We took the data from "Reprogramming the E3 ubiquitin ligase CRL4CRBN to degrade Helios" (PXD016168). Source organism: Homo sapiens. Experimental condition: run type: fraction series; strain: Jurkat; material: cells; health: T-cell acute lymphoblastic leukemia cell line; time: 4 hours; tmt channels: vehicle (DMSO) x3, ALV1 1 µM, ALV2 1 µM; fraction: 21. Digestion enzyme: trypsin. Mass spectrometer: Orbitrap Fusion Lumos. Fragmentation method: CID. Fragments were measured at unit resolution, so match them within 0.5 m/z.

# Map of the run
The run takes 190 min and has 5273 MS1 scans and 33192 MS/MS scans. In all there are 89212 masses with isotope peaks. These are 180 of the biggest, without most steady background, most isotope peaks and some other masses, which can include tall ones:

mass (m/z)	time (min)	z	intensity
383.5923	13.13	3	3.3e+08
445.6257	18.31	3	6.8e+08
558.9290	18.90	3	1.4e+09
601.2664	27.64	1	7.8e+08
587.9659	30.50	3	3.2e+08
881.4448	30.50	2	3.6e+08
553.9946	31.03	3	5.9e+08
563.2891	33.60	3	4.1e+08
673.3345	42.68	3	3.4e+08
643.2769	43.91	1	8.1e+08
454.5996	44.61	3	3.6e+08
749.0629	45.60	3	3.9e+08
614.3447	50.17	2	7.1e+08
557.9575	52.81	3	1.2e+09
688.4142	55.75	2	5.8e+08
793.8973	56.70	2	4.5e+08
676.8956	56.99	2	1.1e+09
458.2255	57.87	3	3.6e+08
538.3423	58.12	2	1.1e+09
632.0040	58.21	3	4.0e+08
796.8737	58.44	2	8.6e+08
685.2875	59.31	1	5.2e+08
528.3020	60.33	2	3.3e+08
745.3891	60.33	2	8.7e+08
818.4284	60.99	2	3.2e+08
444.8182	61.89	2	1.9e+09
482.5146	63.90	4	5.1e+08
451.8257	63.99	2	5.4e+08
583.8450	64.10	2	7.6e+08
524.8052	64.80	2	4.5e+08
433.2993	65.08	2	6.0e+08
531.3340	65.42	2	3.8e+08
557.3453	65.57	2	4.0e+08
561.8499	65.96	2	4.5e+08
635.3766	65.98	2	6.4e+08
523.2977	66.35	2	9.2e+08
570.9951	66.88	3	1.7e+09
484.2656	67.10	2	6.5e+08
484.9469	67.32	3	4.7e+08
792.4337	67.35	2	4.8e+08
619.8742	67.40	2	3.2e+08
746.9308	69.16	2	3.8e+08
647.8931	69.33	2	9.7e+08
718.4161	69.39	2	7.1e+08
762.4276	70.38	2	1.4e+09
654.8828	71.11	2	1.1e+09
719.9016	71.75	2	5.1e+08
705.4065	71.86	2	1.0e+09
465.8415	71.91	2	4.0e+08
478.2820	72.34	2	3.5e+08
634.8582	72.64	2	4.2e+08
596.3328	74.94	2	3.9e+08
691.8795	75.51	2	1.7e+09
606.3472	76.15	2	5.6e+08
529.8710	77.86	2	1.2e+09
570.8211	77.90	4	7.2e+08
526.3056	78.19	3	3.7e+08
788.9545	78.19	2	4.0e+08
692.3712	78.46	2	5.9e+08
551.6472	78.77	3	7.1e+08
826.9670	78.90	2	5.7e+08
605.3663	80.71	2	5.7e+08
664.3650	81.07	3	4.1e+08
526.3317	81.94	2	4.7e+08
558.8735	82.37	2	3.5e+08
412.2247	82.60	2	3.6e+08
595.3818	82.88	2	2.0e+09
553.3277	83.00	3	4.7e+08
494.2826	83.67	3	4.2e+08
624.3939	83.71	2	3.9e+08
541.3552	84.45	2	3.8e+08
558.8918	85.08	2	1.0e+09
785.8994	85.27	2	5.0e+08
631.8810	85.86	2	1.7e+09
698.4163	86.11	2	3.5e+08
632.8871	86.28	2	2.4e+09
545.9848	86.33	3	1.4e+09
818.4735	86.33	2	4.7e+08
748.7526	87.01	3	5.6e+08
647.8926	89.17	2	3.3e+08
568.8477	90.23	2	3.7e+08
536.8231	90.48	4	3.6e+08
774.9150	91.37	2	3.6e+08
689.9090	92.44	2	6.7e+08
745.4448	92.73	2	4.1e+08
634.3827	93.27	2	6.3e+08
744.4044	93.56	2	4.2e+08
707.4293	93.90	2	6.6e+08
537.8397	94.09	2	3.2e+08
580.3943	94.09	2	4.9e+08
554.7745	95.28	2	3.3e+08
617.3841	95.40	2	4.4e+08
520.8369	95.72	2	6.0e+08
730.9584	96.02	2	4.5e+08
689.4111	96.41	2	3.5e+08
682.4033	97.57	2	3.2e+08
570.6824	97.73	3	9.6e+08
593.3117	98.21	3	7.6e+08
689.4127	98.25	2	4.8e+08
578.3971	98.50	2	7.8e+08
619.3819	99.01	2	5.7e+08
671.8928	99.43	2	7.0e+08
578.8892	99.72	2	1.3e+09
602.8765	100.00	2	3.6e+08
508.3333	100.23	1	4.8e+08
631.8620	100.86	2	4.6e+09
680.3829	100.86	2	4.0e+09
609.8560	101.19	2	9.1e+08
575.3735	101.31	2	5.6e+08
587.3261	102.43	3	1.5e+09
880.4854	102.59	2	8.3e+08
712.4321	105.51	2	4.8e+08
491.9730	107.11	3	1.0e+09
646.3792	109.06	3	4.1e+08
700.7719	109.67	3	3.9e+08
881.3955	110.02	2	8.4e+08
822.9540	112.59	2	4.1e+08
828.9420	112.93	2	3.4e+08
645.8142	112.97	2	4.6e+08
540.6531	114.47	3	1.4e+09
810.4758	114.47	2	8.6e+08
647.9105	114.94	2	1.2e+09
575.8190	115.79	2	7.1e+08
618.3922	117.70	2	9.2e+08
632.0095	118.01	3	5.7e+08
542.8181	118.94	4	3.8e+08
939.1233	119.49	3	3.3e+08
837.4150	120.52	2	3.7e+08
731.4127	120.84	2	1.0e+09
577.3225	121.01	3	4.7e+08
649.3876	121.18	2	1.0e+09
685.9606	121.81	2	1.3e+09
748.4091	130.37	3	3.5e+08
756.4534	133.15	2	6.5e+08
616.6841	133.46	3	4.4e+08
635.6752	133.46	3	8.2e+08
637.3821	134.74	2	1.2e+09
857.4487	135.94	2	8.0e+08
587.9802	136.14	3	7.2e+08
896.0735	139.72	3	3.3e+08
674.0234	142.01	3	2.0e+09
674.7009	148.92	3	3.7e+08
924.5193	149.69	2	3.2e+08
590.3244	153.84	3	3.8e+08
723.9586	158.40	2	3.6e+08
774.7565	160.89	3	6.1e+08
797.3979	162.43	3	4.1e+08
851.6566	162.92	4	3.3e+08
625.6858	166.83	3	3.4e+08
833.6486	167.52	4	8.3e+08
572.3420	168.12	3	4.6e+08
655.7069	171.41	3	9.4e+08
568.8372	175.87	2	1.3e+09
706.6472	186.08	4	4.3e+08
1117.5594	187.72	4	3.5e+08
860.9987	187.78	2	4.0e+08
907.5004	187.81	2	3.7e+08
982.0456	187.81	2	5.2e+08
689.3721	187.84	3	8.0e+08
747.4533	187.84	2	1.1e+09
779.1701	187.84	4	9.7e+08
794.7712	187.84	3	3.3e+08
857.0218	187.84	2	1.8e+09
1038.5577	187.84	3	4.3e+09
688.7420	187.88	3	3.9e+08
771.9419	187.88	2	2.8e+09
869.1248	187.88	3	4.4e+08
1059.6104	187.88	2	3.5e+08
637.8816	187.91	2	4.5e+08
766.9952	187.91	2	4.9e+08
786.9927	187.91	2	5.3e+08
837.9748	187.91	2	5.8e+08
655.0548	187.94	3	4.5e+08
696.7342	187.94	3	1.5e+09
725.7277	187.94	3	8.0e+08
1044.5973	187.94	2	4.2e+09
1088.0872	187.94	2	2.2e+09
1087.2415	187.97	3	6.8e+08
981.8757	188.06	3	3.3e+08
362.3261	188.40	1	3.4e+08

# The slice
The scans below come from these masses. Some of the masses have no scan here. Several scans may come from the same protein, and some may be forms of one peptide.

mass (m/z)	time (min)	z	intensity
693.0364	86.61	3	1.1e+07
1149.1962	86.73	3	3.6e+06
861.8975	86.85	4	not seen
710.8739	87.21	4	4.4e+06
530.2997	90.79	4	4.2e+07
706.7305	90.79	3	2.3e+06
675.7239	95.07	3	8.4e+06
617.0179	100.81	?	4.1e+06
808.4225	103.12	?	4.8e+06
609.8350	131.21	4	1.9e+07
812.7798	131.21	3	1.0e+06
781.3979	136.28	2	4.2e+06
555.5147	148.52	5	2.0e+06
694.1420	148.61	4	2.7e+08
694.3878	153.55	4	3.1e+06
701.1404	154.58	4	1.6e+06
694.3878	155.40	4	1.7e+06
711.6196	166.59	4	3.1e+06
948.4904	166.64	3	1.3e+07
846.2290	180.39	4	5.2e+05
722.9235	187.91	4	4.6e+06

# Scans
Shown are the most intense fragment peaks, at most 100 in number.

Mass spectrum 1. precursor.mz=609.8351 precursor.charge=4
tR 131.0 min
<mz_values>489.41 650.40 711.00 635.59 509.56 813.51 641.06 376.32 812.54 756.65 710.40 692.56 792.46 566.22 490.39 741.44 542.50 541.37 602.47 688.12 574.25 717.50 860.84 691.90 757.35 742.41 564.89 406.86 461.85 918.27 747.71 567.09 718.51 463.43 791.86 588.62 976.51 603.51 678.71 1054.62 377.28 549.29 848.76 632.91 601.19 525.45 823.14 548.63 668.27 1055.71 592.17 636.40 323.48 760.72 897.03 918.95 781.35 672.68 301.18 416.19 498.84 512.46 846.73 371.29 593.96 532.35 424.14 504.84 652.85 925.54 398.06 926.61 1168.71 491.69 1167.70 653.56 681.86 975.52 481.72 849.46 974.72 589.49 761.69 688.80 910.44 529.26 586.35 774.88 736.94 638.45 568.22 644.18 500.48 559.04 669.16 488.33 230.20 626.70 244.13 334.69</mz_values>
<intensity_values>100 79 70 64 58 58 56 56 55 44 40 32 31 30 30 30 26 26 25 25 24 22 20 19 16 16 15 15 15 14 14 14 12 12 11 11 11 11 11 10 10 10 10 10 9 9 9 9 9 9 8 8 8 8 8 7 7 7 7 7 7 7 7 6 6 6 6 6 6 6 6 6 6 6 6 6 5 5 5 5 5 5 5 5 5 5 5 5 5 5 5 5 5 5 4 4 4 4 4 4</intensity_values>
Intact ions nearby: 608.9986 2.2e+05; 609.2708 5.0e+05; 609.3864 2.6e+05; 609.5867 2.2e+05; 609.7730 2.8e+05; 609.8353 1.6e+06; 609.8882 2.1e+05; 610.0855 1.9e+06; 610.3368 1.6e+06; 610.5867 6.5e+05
Sequence: (tmt)-PVDAEALELHDYHDIIK(tmt) - very high, 99%
From: Bromodomain-containing protein 3 (BRD3, Q15059)
Explained peaks:
ion	m/z
y1	376.32
y1 M+1	377.28
y9+++	461.85
b7++	463.43
y2	489.41
y2 M+1	490.39
y6++	509.56
b3	541.37
y11+++	542.50
y12+++	566.22
b13+++	574.25
y3	602.47
y3 M+1	603.51
y14+++	632.91
y8++	635.59
b15+++	650.40
b10++	652.85
y9++	691.90
b11++	710.40
y4	717.50
y4 M+1	718.51
b5	741.44
b5 M+1	742.41
y10++	756.65
b12++	791.86
b6	812.54
y12++	848.76
b13++	860.84
b14++	918.27
b7	925.54
b15++	974.72
b8	1054.62
b9	1167.70

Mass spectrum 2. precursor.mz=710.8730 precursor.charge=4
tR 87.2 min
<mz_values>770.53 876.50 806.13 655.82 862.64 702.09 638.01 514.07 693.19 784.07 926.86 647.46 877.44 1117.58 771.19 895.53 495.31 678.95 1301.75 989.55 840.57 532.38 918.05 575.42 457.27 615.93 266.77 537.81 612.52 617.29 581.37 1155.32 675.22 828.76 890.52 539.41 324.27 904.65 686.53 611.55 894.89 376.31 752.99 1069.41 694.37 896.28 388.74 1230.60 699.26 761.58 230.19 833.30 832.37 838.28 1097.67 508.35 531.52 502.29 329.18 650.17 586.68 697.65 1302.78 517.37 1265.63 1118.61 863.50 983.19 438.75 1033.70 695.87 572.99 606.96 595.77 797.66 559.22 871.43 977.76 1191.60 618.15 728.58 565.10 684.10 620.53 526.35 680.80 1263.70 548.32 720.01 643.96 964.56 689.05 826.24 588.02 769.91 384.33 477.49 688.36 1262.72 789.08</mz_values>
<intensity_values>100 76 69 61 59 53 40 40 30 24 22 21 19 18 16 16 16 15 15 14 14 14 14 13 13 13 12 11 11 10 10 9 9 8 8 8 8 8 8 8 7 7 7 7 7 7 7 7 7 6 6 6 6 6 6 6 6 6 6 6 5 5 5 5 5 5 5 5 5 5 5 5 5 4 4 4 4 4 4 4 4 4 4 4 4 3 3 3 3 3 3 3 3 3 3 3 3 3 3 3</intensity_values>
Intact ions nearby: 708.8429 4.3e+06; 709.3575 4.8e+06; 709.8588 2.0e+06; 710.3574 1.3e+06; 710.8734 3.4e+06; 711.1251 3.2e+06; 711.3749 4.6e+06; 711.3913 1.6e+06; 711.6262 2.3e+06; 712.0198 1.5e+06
Sequence: (tmt)-VQC(cam)SGDLQLAHQLQQEEDRK(tmt) - very high, 99%
From: Zinc finger-containing ubiquitin peptidase 1 (ZUP1, Q96AP4)
Explained peaks:
ion	m/z
y2++	266.77
y1	376.31
b2	457.27
b7++	495.31
y10+++	514.07
y2	532.38
y11+++	537.81
y12+++	575.42
y7++	581.37
b9++	615.93
b3	617.29
b3 M+1	618.15
y8++	638.01
y3	647.46
y14+++	655.82
y9++	702.09
b11++	720.01
y10++	770.53
b12++	784.07
y11++	806.13
b13++	840.57
y12++	862.64
b6	876.50
b6 M+1	877.44
b14-H2O++	895.53
b14++	904.65
y13++	926.86
y14++	983.19
b7	989.55
b17++	1097.67
b8	1117.58
b8 M+1	1118.61
b18++	1155.32
b9	1230.60
b10	1301.75
b10 M+1	1302.78

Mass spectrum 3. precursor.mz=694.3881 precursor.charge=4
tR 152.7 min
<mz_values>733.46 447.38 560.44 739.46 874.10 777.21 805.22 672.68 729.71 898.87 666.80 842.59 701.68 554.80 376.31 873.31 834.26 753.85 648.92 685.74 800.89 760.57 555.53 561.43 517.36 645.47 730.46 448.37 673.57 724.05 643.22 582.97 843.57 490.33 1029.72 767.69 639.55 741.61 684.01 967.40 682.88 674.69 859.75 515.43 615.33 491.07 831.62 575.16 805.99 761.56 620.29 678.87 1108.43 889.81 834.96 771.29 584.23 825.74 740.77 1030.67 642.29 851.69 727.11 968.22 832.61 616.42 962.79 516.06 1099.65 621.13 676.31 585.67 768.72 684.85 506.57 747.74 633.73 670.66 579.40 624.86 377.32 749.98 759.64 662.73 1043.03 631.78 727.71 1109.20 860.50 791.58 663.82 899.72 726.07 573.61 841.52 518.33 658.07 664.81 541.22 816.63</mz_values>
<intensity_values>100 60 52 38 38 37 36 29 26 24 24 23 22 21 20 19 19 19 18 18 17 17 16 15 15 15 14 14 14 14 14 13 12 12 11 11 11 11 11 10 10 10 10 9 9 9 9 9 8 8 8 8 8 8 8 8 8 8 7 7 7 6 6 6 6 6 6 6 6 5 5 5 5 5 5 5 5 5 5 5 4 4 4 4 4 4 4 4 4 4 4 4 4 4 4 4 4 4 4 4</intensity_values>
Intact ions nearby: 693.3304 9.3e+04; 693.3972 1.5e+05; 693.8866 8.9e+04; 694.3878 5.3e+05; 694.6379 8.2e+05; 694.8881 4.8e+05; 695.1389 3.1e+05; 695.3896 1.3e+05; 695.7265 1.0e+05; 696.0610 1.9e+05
Sequence: (tmt)-DGN(deam)VLLHEMQIQHPTASLIAK(tmt) - high, 95%
From: T-complex protein 1 subunit zeta (CCT6A, P40227)
Explained peaks:
ion	m/z
y1	376.31
y1 M+1	377.32
y2	447.38
y2 M+1	448.37
b7++	490.33
y8++	515.43
b3	517.36
b3 M+1	518.33
y3	560.44
y3 M+1	561.43
y4	673.57
b18+++	739.46
y5	760.57
y5 M+1	761.56
b19+++	777.21
b12++	805.22
y6	831.62
y13++	834.26
b6	842.59
b6 M+1	843.57
y14++	898.87
y15++	967.40
y8	1029.72
y8 M+1	1030.67

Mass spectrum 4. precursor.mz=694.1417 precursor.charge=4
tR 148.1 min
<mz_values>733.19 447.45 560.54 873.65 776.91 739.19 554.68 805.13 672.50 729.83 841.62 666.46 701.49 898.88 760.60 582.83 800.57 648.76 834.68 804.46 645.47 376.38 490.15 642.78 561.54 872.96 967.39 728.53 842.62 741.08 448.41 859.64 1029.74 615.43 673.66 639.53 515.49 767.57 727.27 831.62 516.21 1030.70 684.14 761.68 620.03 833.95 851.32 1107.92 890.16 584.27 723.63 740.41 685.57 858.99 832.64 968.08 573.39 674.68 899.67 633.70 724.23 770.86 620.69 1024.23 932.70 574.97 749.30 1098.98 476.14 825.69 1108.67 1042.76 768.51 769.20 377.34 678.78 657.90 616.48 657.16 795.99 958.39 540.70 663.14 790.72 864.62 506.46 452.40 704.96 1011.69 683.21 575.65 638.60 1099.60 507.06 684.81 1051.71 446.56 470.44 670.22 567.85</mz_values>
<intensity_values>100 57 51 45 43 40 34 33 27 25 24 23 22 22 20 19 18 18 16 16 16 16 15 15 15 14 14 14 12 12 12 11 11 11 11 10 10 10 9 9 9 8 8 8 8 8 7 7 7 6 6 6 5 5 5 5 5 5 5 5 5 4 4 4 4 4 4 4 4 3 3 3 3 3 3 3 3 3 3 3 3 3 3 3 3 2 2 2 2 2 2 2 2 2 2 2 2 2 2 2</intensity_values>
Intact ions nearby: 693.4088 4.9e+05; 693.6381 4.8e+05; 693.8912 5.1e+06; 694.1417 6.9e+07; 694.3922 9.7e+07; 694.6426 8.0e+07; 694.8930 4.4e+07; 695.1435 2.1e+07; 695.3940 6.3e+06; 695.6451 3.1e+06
Compared with scan 3, this peptide measures about 0.99 Da lighter. Recurring here: that scan's y2, y3, y5, y6, y8, y8++, y14++ and y15++.
Sequence: (tmt)-DGNVLLHEMQIQHPTASLIAK(tmt) - very high, 99%
From: T-complex protein 1 subunit zeta (CCT6A, P40227)
Explained peaks:
ion	m/z
y1	376.38
y1 M+1	377.34
y2	447.45
y2 M+1	448.41
b7++	490.15
y8++	515.49
b8++	554.68
y3	560.54
y3 M+1	561.54
b4	615.43
b4 M+1	616.48
y15+++	645.47
b5	728.53
b18+++	739.19
y5	760.60
y5 M+1	761.68
b19+++	776.91
b12++	804.46
y6	831.62
y6 M+1	832.64
b6	841.62
b6 M+1	842.62
b13++	872.96
y14++	898.88
y7	932.70
y15++	967.39
y8-H2O	1011.69
y8	1029.74
y8 M+1	1030.70

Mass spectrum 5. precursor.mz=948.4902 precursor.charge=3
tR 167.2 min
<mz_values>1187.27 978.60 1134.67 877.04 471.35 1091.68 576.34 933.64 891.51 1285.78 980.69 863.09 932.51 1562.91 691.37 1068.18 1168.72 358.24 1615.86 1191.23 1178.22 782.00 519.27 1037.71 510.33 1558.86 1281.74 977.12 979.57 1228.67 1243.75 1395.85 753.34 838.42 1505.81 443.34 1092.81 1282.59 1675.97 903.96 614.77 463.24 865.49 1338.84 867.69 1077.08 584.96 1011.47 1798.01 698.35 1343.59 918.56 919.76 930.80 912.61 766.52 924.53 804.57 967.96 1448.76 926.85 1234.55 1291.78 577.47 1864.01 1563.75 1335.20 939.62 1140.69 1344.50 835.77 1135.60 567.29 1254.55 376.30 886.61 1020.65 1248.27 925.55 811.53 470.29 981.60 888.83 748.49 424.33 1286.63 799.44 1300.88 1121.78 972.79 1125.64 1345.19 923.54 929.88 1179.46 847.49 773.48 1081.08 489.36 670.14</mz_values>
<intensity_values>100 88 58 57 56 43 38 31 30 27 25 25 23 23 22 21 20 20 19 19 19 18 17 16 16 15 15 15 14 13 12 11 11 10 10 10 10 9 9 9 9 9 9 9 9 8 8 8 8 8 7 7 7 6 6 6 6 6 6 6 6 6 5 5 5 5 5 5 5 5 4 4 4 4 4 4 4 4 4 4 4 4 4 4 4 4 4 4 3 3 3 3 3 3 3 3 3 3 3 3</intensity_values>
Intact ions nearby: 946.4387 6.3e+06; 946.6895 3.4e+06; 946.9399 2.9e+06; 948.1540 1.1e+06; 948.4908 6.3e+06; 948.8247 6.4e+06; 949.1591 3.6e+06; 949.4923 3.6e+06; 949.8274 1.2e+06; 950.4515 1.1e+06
Sequence: (tmt)-QIPPTVDGMLGGYGHISSIDINSSR - very high, 99%
From: N-terminal Xaa-Pro-Lys N-methyltransferase 1 (NTMT1, Q9BV86)
Explained peaks:
ion	m/z
b1	358.24
a2	443.34
y4	463.24
b2	471.35
y5	576.34
y5 M+1	577.47
b9++	584.96
y6	691.37
b5-H2O	748.49
y14++	753.34
b5	766.52
y15++	782.00
y7	804.57
y16++	838.42
b6	865.49
b15++	877.04
y8	891.51
y17++	903.96
y18-H2O++	923.54
y18++	932.51
b16++	933.64
b17++	977.12
y9	978.60
y9 M+1	979.57
b7	980.69
b7 M+1	981.60
b8	1037.71
b19-H2O++	1068.18
b19++	1077.08
y21-H2O++	1081.08
y10	1091.68
y10 M+1	1092.81
b20-H2O++	1125.64
b20++	1134.67
a9	1140.69
b9	1168.72
y23-H2O++	1178.22
y23++	1187.27
b21++	1191.23
y11	1228.67
y24++	1243.75
b22++	1248.27
b10	1281.74
b10 M+1	1282.59
y12	1285.78
y12 M+1	1286.63
b23++	1291.78
b24++	1335.20
b11	1338.84
b12	1395.85
y13	1448.76
y14	1505.81
b13	1558.86
y15	1562.91
y15 M+1	1563.75
b14	1615.86
y16	1675.97
y18	1864.01

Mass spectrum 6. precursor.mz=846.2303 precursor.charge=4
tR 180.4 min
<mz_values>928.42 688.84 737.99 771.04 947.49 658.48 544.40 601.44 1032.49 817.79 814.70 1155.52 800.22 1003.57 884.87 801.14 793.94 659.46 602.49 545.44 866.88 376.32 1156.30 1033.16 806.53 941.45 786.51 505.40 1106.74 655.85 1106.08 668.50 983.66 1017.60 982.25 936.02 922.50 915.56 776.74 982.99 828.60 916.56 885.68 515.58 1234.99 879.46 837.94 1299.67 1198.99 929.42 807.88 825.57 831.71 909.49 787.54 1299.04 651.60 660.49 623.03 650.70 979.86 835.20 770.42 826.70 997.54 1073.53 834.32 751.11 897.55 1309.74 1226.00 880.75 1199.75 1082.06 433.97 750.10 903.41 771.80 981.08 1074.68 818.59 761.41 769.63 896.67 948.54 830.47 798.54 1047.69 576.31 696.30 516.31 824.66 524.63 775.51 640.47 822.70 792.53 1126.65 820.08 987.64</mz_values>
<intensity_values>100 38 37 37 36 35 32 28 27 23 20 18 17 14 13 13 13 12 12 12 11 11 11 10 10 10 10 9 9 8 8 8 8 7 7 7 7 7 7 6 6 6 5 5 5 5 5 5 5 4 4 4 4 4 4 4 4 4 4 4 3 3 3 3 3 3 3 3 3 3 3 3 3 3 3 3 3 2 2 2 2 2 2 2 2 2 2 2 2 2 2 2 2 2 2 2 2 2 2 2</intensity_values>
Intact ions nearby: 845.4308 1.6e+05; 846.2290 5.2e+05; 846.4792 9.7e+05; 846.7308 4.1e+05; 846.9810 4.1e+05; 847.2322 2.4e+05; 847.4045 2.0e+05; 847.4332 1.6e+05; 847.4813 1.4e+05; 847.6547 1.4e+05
Sequence: (tmt)-AALALQSYPRPTTPAPVVFVSAEQGGPAK(tmt) - very high, 99%
From: F-box only protein 46 (FBXO46, Q6PJ61)
Explained peaks:
ion	m/z
y1	376.32
y3	544.40
y3 M+1	545.44
y4	601.44
y4 M+1	602.49
y5-H2O	640.47
y5	658.48
y5 M+1	659.46
y6	786.51
y6 M+1	787.54
b15++	884.87
y7-H2O	897.55
y7	915.56
b18++ or y19-H2O++	1032.49
b8	1047.69
y9	1073.53
y9 M+1	1074.68
b19++	1106.08
b9-H2O	1126.65
b20++	1155.52

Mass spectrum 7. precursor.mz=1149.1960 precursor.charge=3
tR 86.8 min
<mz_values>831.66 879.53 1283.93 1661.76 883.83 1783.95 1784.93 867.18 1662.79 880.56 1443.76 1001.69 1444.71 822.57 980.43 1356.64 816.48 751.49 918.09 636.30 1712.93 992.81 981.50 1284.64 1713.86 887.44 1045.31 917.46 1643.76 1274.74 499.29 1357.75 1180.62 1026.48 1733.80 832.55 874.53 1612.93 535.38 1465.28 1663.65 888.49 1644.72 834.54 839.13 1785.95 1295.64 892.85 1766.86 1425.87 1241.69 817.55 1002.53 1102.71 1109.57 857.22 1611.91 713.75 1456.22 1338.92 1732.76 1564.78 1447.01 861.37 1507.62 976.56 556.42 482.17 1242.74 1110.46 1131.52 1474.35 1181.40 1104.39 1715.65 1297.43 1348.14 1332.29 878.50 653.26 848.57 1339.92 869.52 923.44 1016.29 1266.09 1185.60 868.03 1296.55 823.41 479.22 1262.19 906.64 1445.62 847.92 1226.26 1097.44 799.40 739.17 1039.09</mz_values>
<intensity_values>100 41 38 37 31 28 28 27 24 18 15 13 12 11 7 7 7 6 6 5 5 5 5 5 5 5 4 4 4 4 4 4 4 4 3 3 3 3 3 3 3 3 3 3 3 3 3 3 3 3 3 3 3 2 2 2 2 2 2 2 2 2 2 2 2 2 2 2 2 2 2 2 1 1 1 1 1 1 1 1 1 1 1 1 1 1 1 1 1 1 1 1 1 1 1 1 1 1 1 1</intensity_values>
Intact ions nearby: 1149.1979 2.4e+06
Sequence: (tmt)-GPDGPPEPPPADSPATAPGPDDAEGTADTSLC(cam)R with an M+1 precursor - very high, 99%
From: F-box only protein 46 (FBXO46, Q6PJ61)
Explained peaks:
ion	m/z
b3	499.29
y4	535.38
y5	636.30
y6	751.49
y7	822.57
y7 M+1	823.41
y16++	831.66
b16++	857.22
y17++	867.18
b7	879.53
b7 M+1	880.56
b17-H2O++	883.83
y18++	917.46
y9	980.43
y9 M+1	981.50
y20++	1001.69
y21++	1045.31
y22++	1102.71
y10	1109.57
y10 M+1	1110.46
y11	1180.62
b11	1241.69
b11 M+1	1242.74
y26++	1283.93
y12	1295.64
y12 M+1	1296.55
b12	1356.64
b12 M+1	1357.75
b13	1443.76
b13 M+1	1444.71
y15	1564.78
b15	1611.91
y16	1661.76
y16 M+1	1662.79
b16	1712.93
b16 M+1	1713.86
y17	1732.76
b17	1783.95
b17 M+1	1784.93

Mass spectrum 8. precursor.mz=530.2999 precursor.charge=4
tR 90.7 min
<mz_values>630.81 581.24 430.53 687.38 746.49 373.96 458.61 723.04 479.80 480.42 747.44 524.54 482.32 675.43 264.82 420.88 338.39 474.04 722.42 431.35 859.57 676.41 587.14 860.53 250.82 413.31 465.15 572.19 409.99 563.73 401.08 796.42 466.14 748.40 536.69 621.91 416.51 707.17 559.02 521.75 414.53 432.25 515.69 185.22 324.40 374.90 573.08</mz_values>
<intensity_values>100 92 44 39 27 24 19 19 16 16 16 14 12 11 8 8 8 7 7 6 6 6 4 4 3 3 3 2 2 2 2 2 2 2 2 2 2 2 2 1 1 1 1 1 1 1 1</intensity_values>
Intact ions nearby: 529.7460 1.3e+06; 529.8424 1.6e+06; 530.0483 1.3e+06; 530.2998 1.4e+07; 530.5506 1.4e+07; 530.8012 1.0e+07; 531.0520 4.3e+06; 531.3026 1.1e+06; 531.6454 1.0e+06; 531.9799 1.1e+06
Sequence: (tmt)-GGSPFAIVITQQHQIHR - very high, 99%
From: Nuclear receptor coactivator 5 (NCOA5, Q9HCD5)
Explained peaks:
ion	m/z
b4++	264.82
b6++	373.96
y6++	409.99
b3-H2O	413.31
y10+++	420.88
b7++	430.53
y11+++	458.61
y7++	474.04
b8++	479.80
y12+++	482.32
y8++	524.54
y14+++	563.73
y9++	581.24
b10++	587.14
y10++	630.81
b5	675.43
b5 M+1	676.41
y11++	687.38
y12++	722.42
b6	746.49
b6 M+1	747.44
b7	859.57

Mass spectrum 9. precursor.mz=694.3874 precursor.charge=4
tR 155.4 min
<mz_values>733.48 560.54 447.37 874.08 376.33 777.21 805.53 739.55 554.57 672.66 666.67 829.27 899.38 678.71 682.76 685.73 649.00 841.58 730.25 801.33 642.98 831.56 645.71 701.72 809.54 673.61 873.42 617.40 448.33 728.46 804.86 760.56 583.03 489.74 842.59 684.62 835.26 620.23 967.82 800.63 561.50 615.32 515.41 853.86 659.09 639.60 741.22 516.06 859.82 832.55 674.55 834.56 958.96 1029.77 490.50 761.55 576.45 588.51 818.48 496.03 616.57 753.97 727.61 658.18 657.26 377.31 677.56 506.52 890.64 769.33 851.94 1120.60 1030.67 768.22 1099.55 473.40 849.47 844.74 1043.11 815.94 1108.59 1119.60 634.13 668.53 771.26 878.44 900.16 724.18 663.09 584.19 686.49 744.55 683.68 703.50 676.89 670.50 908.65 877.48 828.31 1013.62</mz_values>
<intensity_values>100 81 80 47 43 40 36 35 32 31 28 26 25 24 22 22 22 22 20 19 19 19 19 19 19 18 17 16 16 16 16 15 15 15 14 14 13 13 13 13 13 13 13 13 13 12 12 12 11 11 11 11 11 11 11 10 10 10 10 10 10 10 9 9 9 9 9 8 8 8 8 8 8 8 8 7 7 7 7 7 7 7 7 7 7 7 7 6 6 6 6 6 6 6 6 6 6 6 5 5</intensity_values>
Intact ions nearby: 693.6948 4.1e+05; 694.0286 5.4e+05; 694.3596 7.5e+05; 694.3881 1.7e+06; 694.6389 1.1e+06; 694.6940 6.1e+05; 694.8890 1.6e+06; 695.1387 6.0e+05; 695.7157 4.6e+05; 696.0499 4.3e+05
Same precursor as scan 3, but 3 min later. A modification may sit on another residue here, which would move the fragments between the two sites. Shared peaks include scan 3's y1, y2, y3, y5, y6, y8, y13++ and y15++.
Sequence: (tmt)-DGNVLLHEMQ(deam)IQHPTASLIAK(tmt) - low, 60%; alternatively (tmt)-DGNVLLHEMQIQ(deam)HPTASLIAK(tmt) - very low, 25%; alternatively another sequence or form - very low, 15%
Localization is not certain.
From: T-complex protein 1 subunit zeta (CCT6A, P40227)
Explained peaks (first sequence):
ion	m/z
y1	376.33
y1 M+1	377.31
y2	447.37
y2 M+1	448.33
b8++	554.57
y3	560.54
y3 M+1	561.50
b4 or b14+++	615.32
b16+++	672.66
b10++	684.62
b5	728.46
b11++	741.22
y5	760.56
b19+++	777.21
y6	831.56
y6 M+1	832.55
y13++	834.56
b6	841.58
b6 M+1	842.59
b13++	873.42
y15++	967.82
y8	1029.77
y8 M+1	1030.67

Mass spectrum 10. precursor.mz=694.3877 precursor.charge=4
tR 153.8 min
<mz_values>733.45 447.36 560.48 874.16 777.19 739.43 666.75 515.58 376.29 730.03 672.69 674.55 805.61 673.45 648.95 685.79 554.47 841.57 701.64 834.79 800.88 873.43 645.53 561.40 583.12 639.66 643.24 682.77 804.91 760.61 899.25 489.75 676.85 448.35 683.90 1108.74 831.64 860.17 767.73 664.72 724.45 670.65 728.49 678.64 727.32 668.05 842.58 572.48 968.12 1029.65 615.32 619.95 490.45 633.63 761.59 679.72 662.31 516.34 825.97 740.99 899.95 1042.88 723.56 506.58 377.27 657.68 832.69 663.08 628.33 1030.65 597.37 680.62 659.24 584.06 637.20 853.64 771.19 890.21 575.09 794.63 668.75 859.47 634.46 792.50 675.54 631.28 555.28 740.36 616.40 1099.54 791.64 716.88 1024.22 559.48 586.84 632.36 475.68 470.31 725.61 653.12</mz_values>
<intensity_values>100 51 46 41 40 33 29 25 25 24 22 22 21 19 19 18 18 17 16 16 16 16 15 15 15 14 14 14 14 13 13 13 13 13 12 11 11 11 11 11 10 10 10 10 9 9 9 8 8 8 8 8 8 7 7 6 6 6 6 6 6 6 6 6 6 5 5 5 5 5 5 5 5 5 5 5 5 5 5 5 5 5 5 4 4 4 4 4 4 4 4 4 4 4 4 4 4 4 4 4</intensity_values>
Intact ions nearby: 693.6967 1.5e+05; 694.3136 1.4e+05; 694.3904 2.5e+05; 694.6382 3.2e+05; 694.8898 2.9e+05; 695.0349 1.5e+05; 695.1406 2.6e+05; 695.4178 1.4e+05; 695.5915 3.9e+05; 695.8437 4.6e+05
The same precursor as scan 3. A modification may sit on another residue here, which would move the fragments between the two sites. Shared peaks include scan 3's y1, y2, y3, y5, y6, y8, y8++ and y14++.
Sequence: (tmt)-DGNVLLHEMQIQ(deam)HPTASLIAK(tmt) - moderate, 80%; alternatively (tmt)-DGNVLLHEMQ(deam)IQHPTASLIAK(tmt) - very low, 15%
Localization is not certain.
From: T-complex protein 1 subunit zeta (CCT6A, P40227)
Explained peaks (first sequence):
ion	m/z
y1	376.29
y1 M+1	377.27
y2	447.36
y2 M+1	448.35
y8++	515.58
b8++	554.47
y3	560.48
y3 M+1	561.40
b4-H2O	597.37
b4	615.32
b4 M+1	616.40
b5	728.49
b18+++	739.43
y5	760.61
y5 M+1	761.59
b19+++	777.19
b12++	804.91
y6	831.64
y6 M+1	832.69
y13++	834.79
b6	841.57
b6 M+1	842.58
b13++	873.43
y14++	899.25
y16++	1024.22
y8	1029.65
y8 M+1	1030.65

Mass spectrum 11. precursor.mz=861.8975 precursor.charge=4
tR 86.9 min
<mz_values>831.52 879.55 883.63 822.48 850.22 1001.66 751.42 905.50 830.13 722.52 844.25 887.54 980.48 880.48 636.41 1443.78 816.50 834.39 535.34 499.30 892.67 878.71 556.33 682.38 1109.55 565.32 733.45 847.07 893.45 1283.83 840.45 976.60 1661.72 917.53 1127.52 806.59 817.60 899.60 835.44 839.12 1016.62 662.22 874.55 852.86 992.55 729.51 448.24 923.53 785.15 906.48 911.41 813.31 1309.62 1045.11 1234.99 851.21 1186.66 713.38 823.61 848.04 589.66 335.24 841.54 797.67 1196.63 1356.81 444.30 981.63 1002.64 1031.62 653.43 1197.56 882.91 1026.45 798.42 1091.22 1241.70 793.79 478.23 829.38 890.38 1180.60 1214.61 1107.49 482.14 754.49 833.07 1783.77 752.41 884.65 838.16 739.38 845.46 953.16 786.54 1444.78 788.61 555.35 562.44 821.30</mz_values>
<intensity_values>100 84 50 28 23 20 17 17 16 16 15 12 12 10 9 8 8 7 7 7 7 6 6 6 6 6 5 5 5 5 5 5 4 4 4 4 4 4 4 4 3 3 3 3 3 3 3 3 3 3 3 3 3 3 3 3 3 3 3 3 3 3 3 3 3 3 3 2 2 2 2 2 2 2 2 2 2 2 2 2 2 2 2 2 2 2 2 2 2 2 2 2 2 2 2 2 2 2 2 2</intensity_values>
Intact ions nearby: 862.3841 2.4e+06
Sequence: (tmt)-GPDGPPEPPPADSPATAPGPDDAEGTADTSLC(cam)R - very high, 99%
From: F-box only protein 46 (FBXO46, Q6PJ61)
Explained peaks:
ion	m/z
y2	335.24
y3	448.24
b3	499.30
y4	535.34
b4	556.33
y5	636.41
b5	653.43
b13++ or a6	722.52
y6	751.42
y6 M+1	752.41
y7	822.48
y7 M+1	823.61
y16++	831.52
b7	879.55
b7 M+1	880.48
b17-H2O++	883.63
b17++	892.67
y8-H2O	905.50
y18++	917.53
y8	923.53
b8	976.60
y9	980.48
y9 M+1	981.63
y20++	1001.66
y21++	1045.11
y10	1109.55
y11	1180.60
y24++	1186.66
b11	1241.70
y26++	1283.83
b12	1356.81
b13	1443.78
b13 M+1	1444.78
y16	1661.72

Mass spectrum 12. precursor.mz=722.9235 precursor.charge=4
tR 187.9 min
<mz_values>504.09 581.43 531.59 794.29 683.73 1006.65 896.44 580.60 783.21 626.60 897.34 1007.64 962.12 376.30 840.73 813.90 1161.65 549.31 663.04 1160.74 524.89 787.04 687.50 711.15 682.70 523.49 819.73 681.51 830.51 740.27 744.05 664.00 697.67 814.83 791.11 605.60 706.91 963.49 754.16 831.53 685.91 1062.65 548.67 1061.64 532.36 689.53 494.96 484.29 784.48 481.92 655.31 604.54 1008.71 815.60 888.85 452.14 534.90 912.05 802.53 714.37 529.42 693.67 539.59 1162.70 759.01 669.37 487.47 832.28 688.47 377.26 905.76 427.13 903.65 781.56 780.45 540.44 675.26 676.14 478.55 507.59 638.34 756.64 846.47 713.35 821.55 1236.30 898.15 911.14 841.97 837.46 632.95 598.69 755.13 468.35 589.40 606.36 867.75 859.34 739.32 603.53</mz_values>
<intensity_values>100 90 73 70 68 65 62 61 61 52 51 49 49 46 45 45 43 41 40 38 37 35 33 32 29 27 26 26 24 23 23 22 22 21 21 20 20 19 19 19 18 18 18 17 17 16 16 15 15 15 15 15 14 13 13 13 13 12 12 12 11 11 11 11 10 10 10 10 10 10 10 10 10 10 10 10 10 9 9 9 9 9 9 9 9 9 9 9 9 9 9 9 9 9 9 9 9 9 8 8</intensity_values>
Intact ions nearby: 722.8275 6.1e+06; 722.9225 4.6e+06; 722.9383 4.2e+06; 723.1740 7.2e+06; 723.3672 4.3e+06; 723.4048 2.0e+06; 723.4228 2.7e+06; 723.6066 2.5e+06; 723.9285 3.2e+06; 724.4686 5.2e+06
Sequence: (tmt)-LSSSIIHEIDSILGNK(tmt)PYSK(tmt) - high, 90%
From: Voltage-gated potassium channel subunit beta-2 (KCNAB2, Q13303)
Explained peaks:
ion	m/z
y1	376.30
y1 M+1	377.26
b9++	605.60
y3 or y7++	626.60
b10++	663.04
y10++	783.21
b13++	819.73
b6	830.51
y11++	840.73

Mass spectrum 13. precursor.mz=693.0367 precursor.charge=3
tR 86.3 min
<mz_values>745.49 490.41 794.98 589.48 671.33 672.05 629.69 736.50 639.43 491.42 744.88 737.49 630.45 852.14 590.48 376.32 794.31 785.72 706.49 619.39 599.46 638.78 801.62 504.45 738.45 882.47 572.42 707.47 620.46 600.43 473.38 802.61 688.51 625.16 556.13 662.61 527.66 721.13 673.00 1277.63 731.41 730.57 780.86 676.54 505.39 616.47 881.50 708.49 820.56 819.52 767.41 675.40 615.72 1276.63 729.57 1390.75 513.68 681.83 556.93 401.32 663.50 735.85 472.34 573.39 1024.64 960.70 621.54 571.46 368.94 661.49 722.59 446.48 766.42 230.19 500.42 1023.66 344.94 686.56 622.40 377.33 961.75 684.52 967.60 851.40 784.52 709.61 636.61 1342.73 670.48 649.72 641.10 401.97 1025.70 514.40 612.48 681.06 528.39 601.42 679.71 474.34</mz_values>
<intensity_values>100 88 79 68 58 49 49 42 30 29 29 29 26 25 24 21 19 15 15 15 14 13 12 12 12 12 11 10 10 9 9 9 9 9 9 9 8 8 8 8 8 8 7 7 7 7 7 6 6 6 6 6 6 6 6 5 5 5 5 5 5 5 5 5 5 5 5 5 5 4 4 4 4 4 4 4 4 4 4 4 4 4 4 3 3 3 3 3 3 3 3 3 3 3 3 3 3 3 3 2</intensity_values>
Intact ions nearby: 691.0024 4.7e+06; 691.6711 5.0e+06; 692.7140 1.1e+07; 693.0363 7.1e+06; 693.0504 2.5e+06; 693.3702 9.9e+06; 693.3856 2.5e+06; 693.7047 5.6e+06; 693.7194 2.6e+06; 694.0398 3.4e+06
Sequence: FDAERPVDC(cam)SVIVVNK(tmt) - high, 85%; alternatively another sequence or form - very low, 15%
From: Nuclear receptor coactivator 5 (NCOA5, Q9HCD5)
Explained peaks:
ion	m/z
y1	376.32
y1 M+1	377.33
y5++	401.32
y2-H2O	472.34
y2-NH3	473.38
y2-NH3 M+1	474.34
y2	490.41
y2 M+1	491.42
y3-H2O	571.46
y3-NH3	572.42
y3-NH3 M+1	573.39
y3	589.48
y3 M+1	590.48
b5	619.39
b11++	638.78
y4-H2O	670.48
y4	688.51
y11-H2O++	721.13
b13++	744.88
b14++	794.31
y5	801.62
b11	1276.63

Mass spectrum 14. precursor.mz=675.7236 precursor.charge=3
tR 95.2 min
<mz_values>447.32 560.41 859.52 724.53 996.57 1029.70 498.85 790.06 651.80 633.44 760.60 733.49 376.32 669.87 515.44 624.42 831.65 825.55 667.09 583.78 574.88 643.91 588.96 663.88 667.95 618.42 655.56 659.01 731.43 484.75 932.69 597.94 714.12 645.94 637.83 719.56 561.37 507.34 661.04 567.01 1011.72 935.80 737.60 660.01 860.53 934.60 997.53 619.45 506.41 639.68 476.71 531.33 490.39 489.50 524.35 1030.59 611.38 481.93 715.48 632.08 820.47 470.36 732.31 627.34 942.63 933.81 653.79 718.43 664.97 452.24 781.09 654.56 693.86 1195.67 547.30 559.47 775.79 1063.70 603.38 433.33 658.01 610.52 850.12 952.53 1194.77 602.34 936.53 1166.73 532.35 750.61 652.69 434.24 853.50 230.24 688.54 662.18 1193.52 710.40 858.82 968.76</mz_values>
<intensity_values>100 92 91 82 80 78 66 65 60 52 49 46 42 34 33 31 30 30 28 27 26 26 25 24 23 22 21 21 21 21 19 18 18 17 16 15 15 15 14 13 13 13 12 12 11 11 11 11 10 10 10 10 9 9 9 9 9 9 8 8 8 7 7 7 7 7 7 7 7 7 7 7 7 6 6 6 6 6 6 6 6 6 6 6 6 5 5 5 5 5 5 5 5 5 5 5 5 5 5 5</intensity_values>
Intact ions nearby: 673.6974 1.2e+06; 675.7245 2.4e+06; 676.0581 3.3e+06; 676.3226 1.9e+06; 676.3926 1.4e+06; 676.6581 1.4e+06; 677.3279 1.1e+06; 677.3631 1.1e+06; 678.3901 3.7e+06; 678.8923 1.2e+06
Against scan 4, the neutral mass is about 748.39 Da lighter. Recurring here: that scan's y1, y2, y3, y5, y6, y7, y8 and y8++. Moved by the same mass, divided by the ion's charge: scan 4's b13++ to 498.85 (b6++ here).
Sequence: (tmt)-EMQIQHPTASLIAK(tmt) - very high, 99%
From: T-complex protein 1 subunit zeta (CCT6A, P40227) (or a close relative)
Explained peaks:
ion	m/z
y1	376.32
y2	447.32
b2	490.39
b6++	498.85
y8++	515.44
b7++	547.30
y3	560.41
y3 M+1	561.37
y9-H2O++	574.88
y9++	583.78
b8-H2O++	588.96
b8++	597.94
b3	618.42
b3 M+1	619.45
b9-H2O++	624.42
b9++	633.44
y4-H2O	655.56
prec-H2O+++	669.87
b11-H2O++	724.53
b4	731.43
b4 M+1	732.31
b11++	733.49
y5	760.60
b12++	790.06
y6	831.65
b5	859.52
b5 M+1	860.53
y7	932.69
y7 M+1	933.81
b6	996.57
b6 M+1	997.53
y8-H2O	1011.72
y8	1029.70
y8 M+1	1030.59
y9	1166.73
b8	1194.77

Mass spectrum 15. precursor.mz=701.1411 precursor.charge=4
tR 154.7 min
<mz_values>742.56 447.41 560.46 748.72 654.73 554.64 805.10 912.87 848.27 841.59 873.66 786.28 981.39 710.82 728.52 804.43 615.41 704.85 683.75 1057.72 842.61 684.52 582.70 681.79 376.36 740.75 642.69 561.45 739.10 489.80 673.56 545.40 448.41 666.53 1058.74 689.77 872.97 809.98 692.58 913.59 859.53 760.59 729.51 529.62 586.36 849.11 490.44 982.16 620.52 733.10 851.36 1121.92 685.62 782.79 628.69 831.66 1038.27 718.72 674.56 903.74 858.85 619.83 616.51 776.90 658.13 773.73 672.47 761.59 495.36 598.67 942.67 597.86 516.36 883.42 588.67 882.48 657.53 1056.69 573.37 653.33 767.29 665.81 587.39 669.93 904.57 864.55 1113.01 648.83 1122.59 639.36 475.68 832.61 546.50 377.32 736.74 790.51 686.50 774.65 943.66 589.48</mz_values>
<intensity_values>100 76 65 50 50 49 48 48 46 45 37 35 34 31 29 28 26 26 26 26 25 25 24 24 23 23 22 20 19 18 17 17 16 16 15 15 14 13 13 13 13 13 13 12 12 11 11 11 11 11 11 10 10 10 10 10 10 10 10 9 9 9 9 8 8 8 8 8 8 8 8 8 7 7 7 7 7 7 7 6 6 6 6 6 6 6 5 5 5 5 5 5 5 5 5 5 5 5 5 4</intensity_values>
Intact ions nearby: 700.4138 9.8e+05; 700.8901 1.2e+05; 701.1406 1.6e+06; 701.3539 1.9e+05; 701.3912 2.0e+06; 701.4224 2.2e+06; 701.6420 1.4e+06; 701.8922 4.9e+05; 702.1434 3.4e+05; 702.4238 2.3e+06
Against scan 4, the neutral mass is about 28.00 Da heavier. The peaks in common include that scan's b8++, b12++, b13++, y1, y2, y3, y5 and y6. Shifted by that mass, divided by the ion's charge: scan 4's y8 to 1057.72, y14++ to 912.87, y15++ to 981.39, y15+++ to 654.73.
Sequence: (tmt)-DGNVLLHEMQIQHPT(fo)ASLIAK(tmt) - moderate, 70%; alternatively (tmt)-DGNVLLHEMQIQHPTAS(fo)LIAK(tmt) - very low, 15%; alternatively another sequence or form - very low, 15%
Localization is not certain.
From: T-complex protein 1 subunit zeta (CCT6A, P40227)
Explained peaks (first sequence):
ion	m/z
y1	376.36
y1 M+1	377.32
y2	447.41
y2 M+1	448.41
b3	516.36
b8++	554.64
y3	560.46
y3 M+1	561.45
b4	615.41
b4 M+1	616.51
y15+++	654.73
y4	673.56
y4 M+1	674.56
b17+++	710.82
y11++	718.72
b5	728.52
b5 M+1	729.51
b11++	740.75
y5	760.59
y5 M+1	761.59
y12++	782.79
b12++	804.43
y6	831.66
y6 M+1	832.61
b6	841.59
b6 M+1	842.61
y13++	848.27
b13++	872.97
y14++	912.87
y7-H2O	942.67
y15++	981.39
y8	1057.72
y8 M+1	1058.74
b18++	1121.92

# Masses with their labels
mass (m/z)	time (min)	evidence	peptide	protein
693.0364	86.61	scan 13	FDAERPVDC(cam)SVIVVNK(tmt)	NCOA5
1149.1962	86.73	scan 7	(tmt)-GPDGPPEPPPADSPATAPGPDDAEGTADTSLC(cam)R with an M+1 precursor	FBXO46
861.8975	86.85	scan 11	(tmt)-GPDGPPEPPPADSPATAPGPDDAEGTADTSLC(cam)R	FBXO46
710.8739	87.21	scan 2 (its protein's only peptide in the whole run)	(tmt)-VQC(cam)SGDLQLAHQLQQEEDRK(tmt)	ZUP1 (rests on one peptide)
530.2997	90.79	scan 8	(tmt)-GGSPFAIVITQQHQIHR	NCOA5
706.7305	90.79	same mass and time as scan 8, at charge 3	(tmt)-GGSPFAIVITQQHQIHR	NCOA5
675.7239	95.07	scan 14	(tmt)-EMQIQHPTASLIAK(tmt)	CCT6A (or a close relative)
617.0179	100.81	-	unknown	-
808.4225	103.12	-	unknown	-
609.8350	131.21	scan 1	(tmt)-PVDAEALELHDYHDIIK(tmt)	BRD3
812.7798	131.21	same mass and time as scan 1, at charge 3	(tmt)-PVDAEALELHDYHDIIK(tmt)	BRD3
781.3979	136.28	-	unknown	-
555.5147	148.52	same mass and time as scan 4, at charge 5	(tmt)-DGNVLLHEMQIQHPTASLIAK(tmt)	CCT6A
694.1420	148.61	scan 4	(tmt)-DGNVLLHEMQIQHPTASLIAK(tmt)	CCT6A
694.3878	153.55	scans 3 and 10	(tmt)-DGN(deam)VLLHEMQIQHPTASLIAK(tmt)	CCT6A
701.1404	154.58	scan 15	(tmt)-DGNVLLHEMQIQHPT(fo)ASLIAK(tmt) (site uncertain)	CCT6A
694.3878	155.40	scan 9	(tmt)-DGNVLLHEMQ(deam)IQHPTASLIAK(tmt) (site uncertain)	CCT6A
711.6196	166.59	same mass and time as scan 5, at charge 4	(tmt)-QIPPTVDGMLGGYGHISSIDINSSR	NTMT1
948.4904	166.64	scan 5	(tmt)-QIPPTVDGMLGGYGHISSIDINSSR	NTMT1
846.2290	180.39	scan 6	(tmt)-AALALQSYPRPTTPAPVVFVSAEQGGPAK(tmt)	FBXO46
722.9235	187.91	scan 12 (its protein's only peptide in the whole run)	(tmt)-LSSSIIHEIDSILGNK(tmt)PYSK(tmt)	KCNAB2 (rests on one peptide)

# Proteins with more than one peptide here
- Scans 3, 4, 9, 10, 14 and 15: 2 peptides of T-complex protein 1 subunit zeta (CCT6A, P40227). These scans cover residues 59-79 of its 531 residues. 1 of the peptides could also come from a close relative.
- Scans 6, 7 and 11: 2 peptides of F-box only protein 46 (FBXO46, Q6PJ61). These scans cover residues 183-211 and 415-447 of its 603 residues.
- Scans 8 and 13: 2 peptides of Nuclear receptor coactivator 5 (NCOA5, Q9HCD5). These scans cover residues 192-207 and 248-264 of its 579 residues.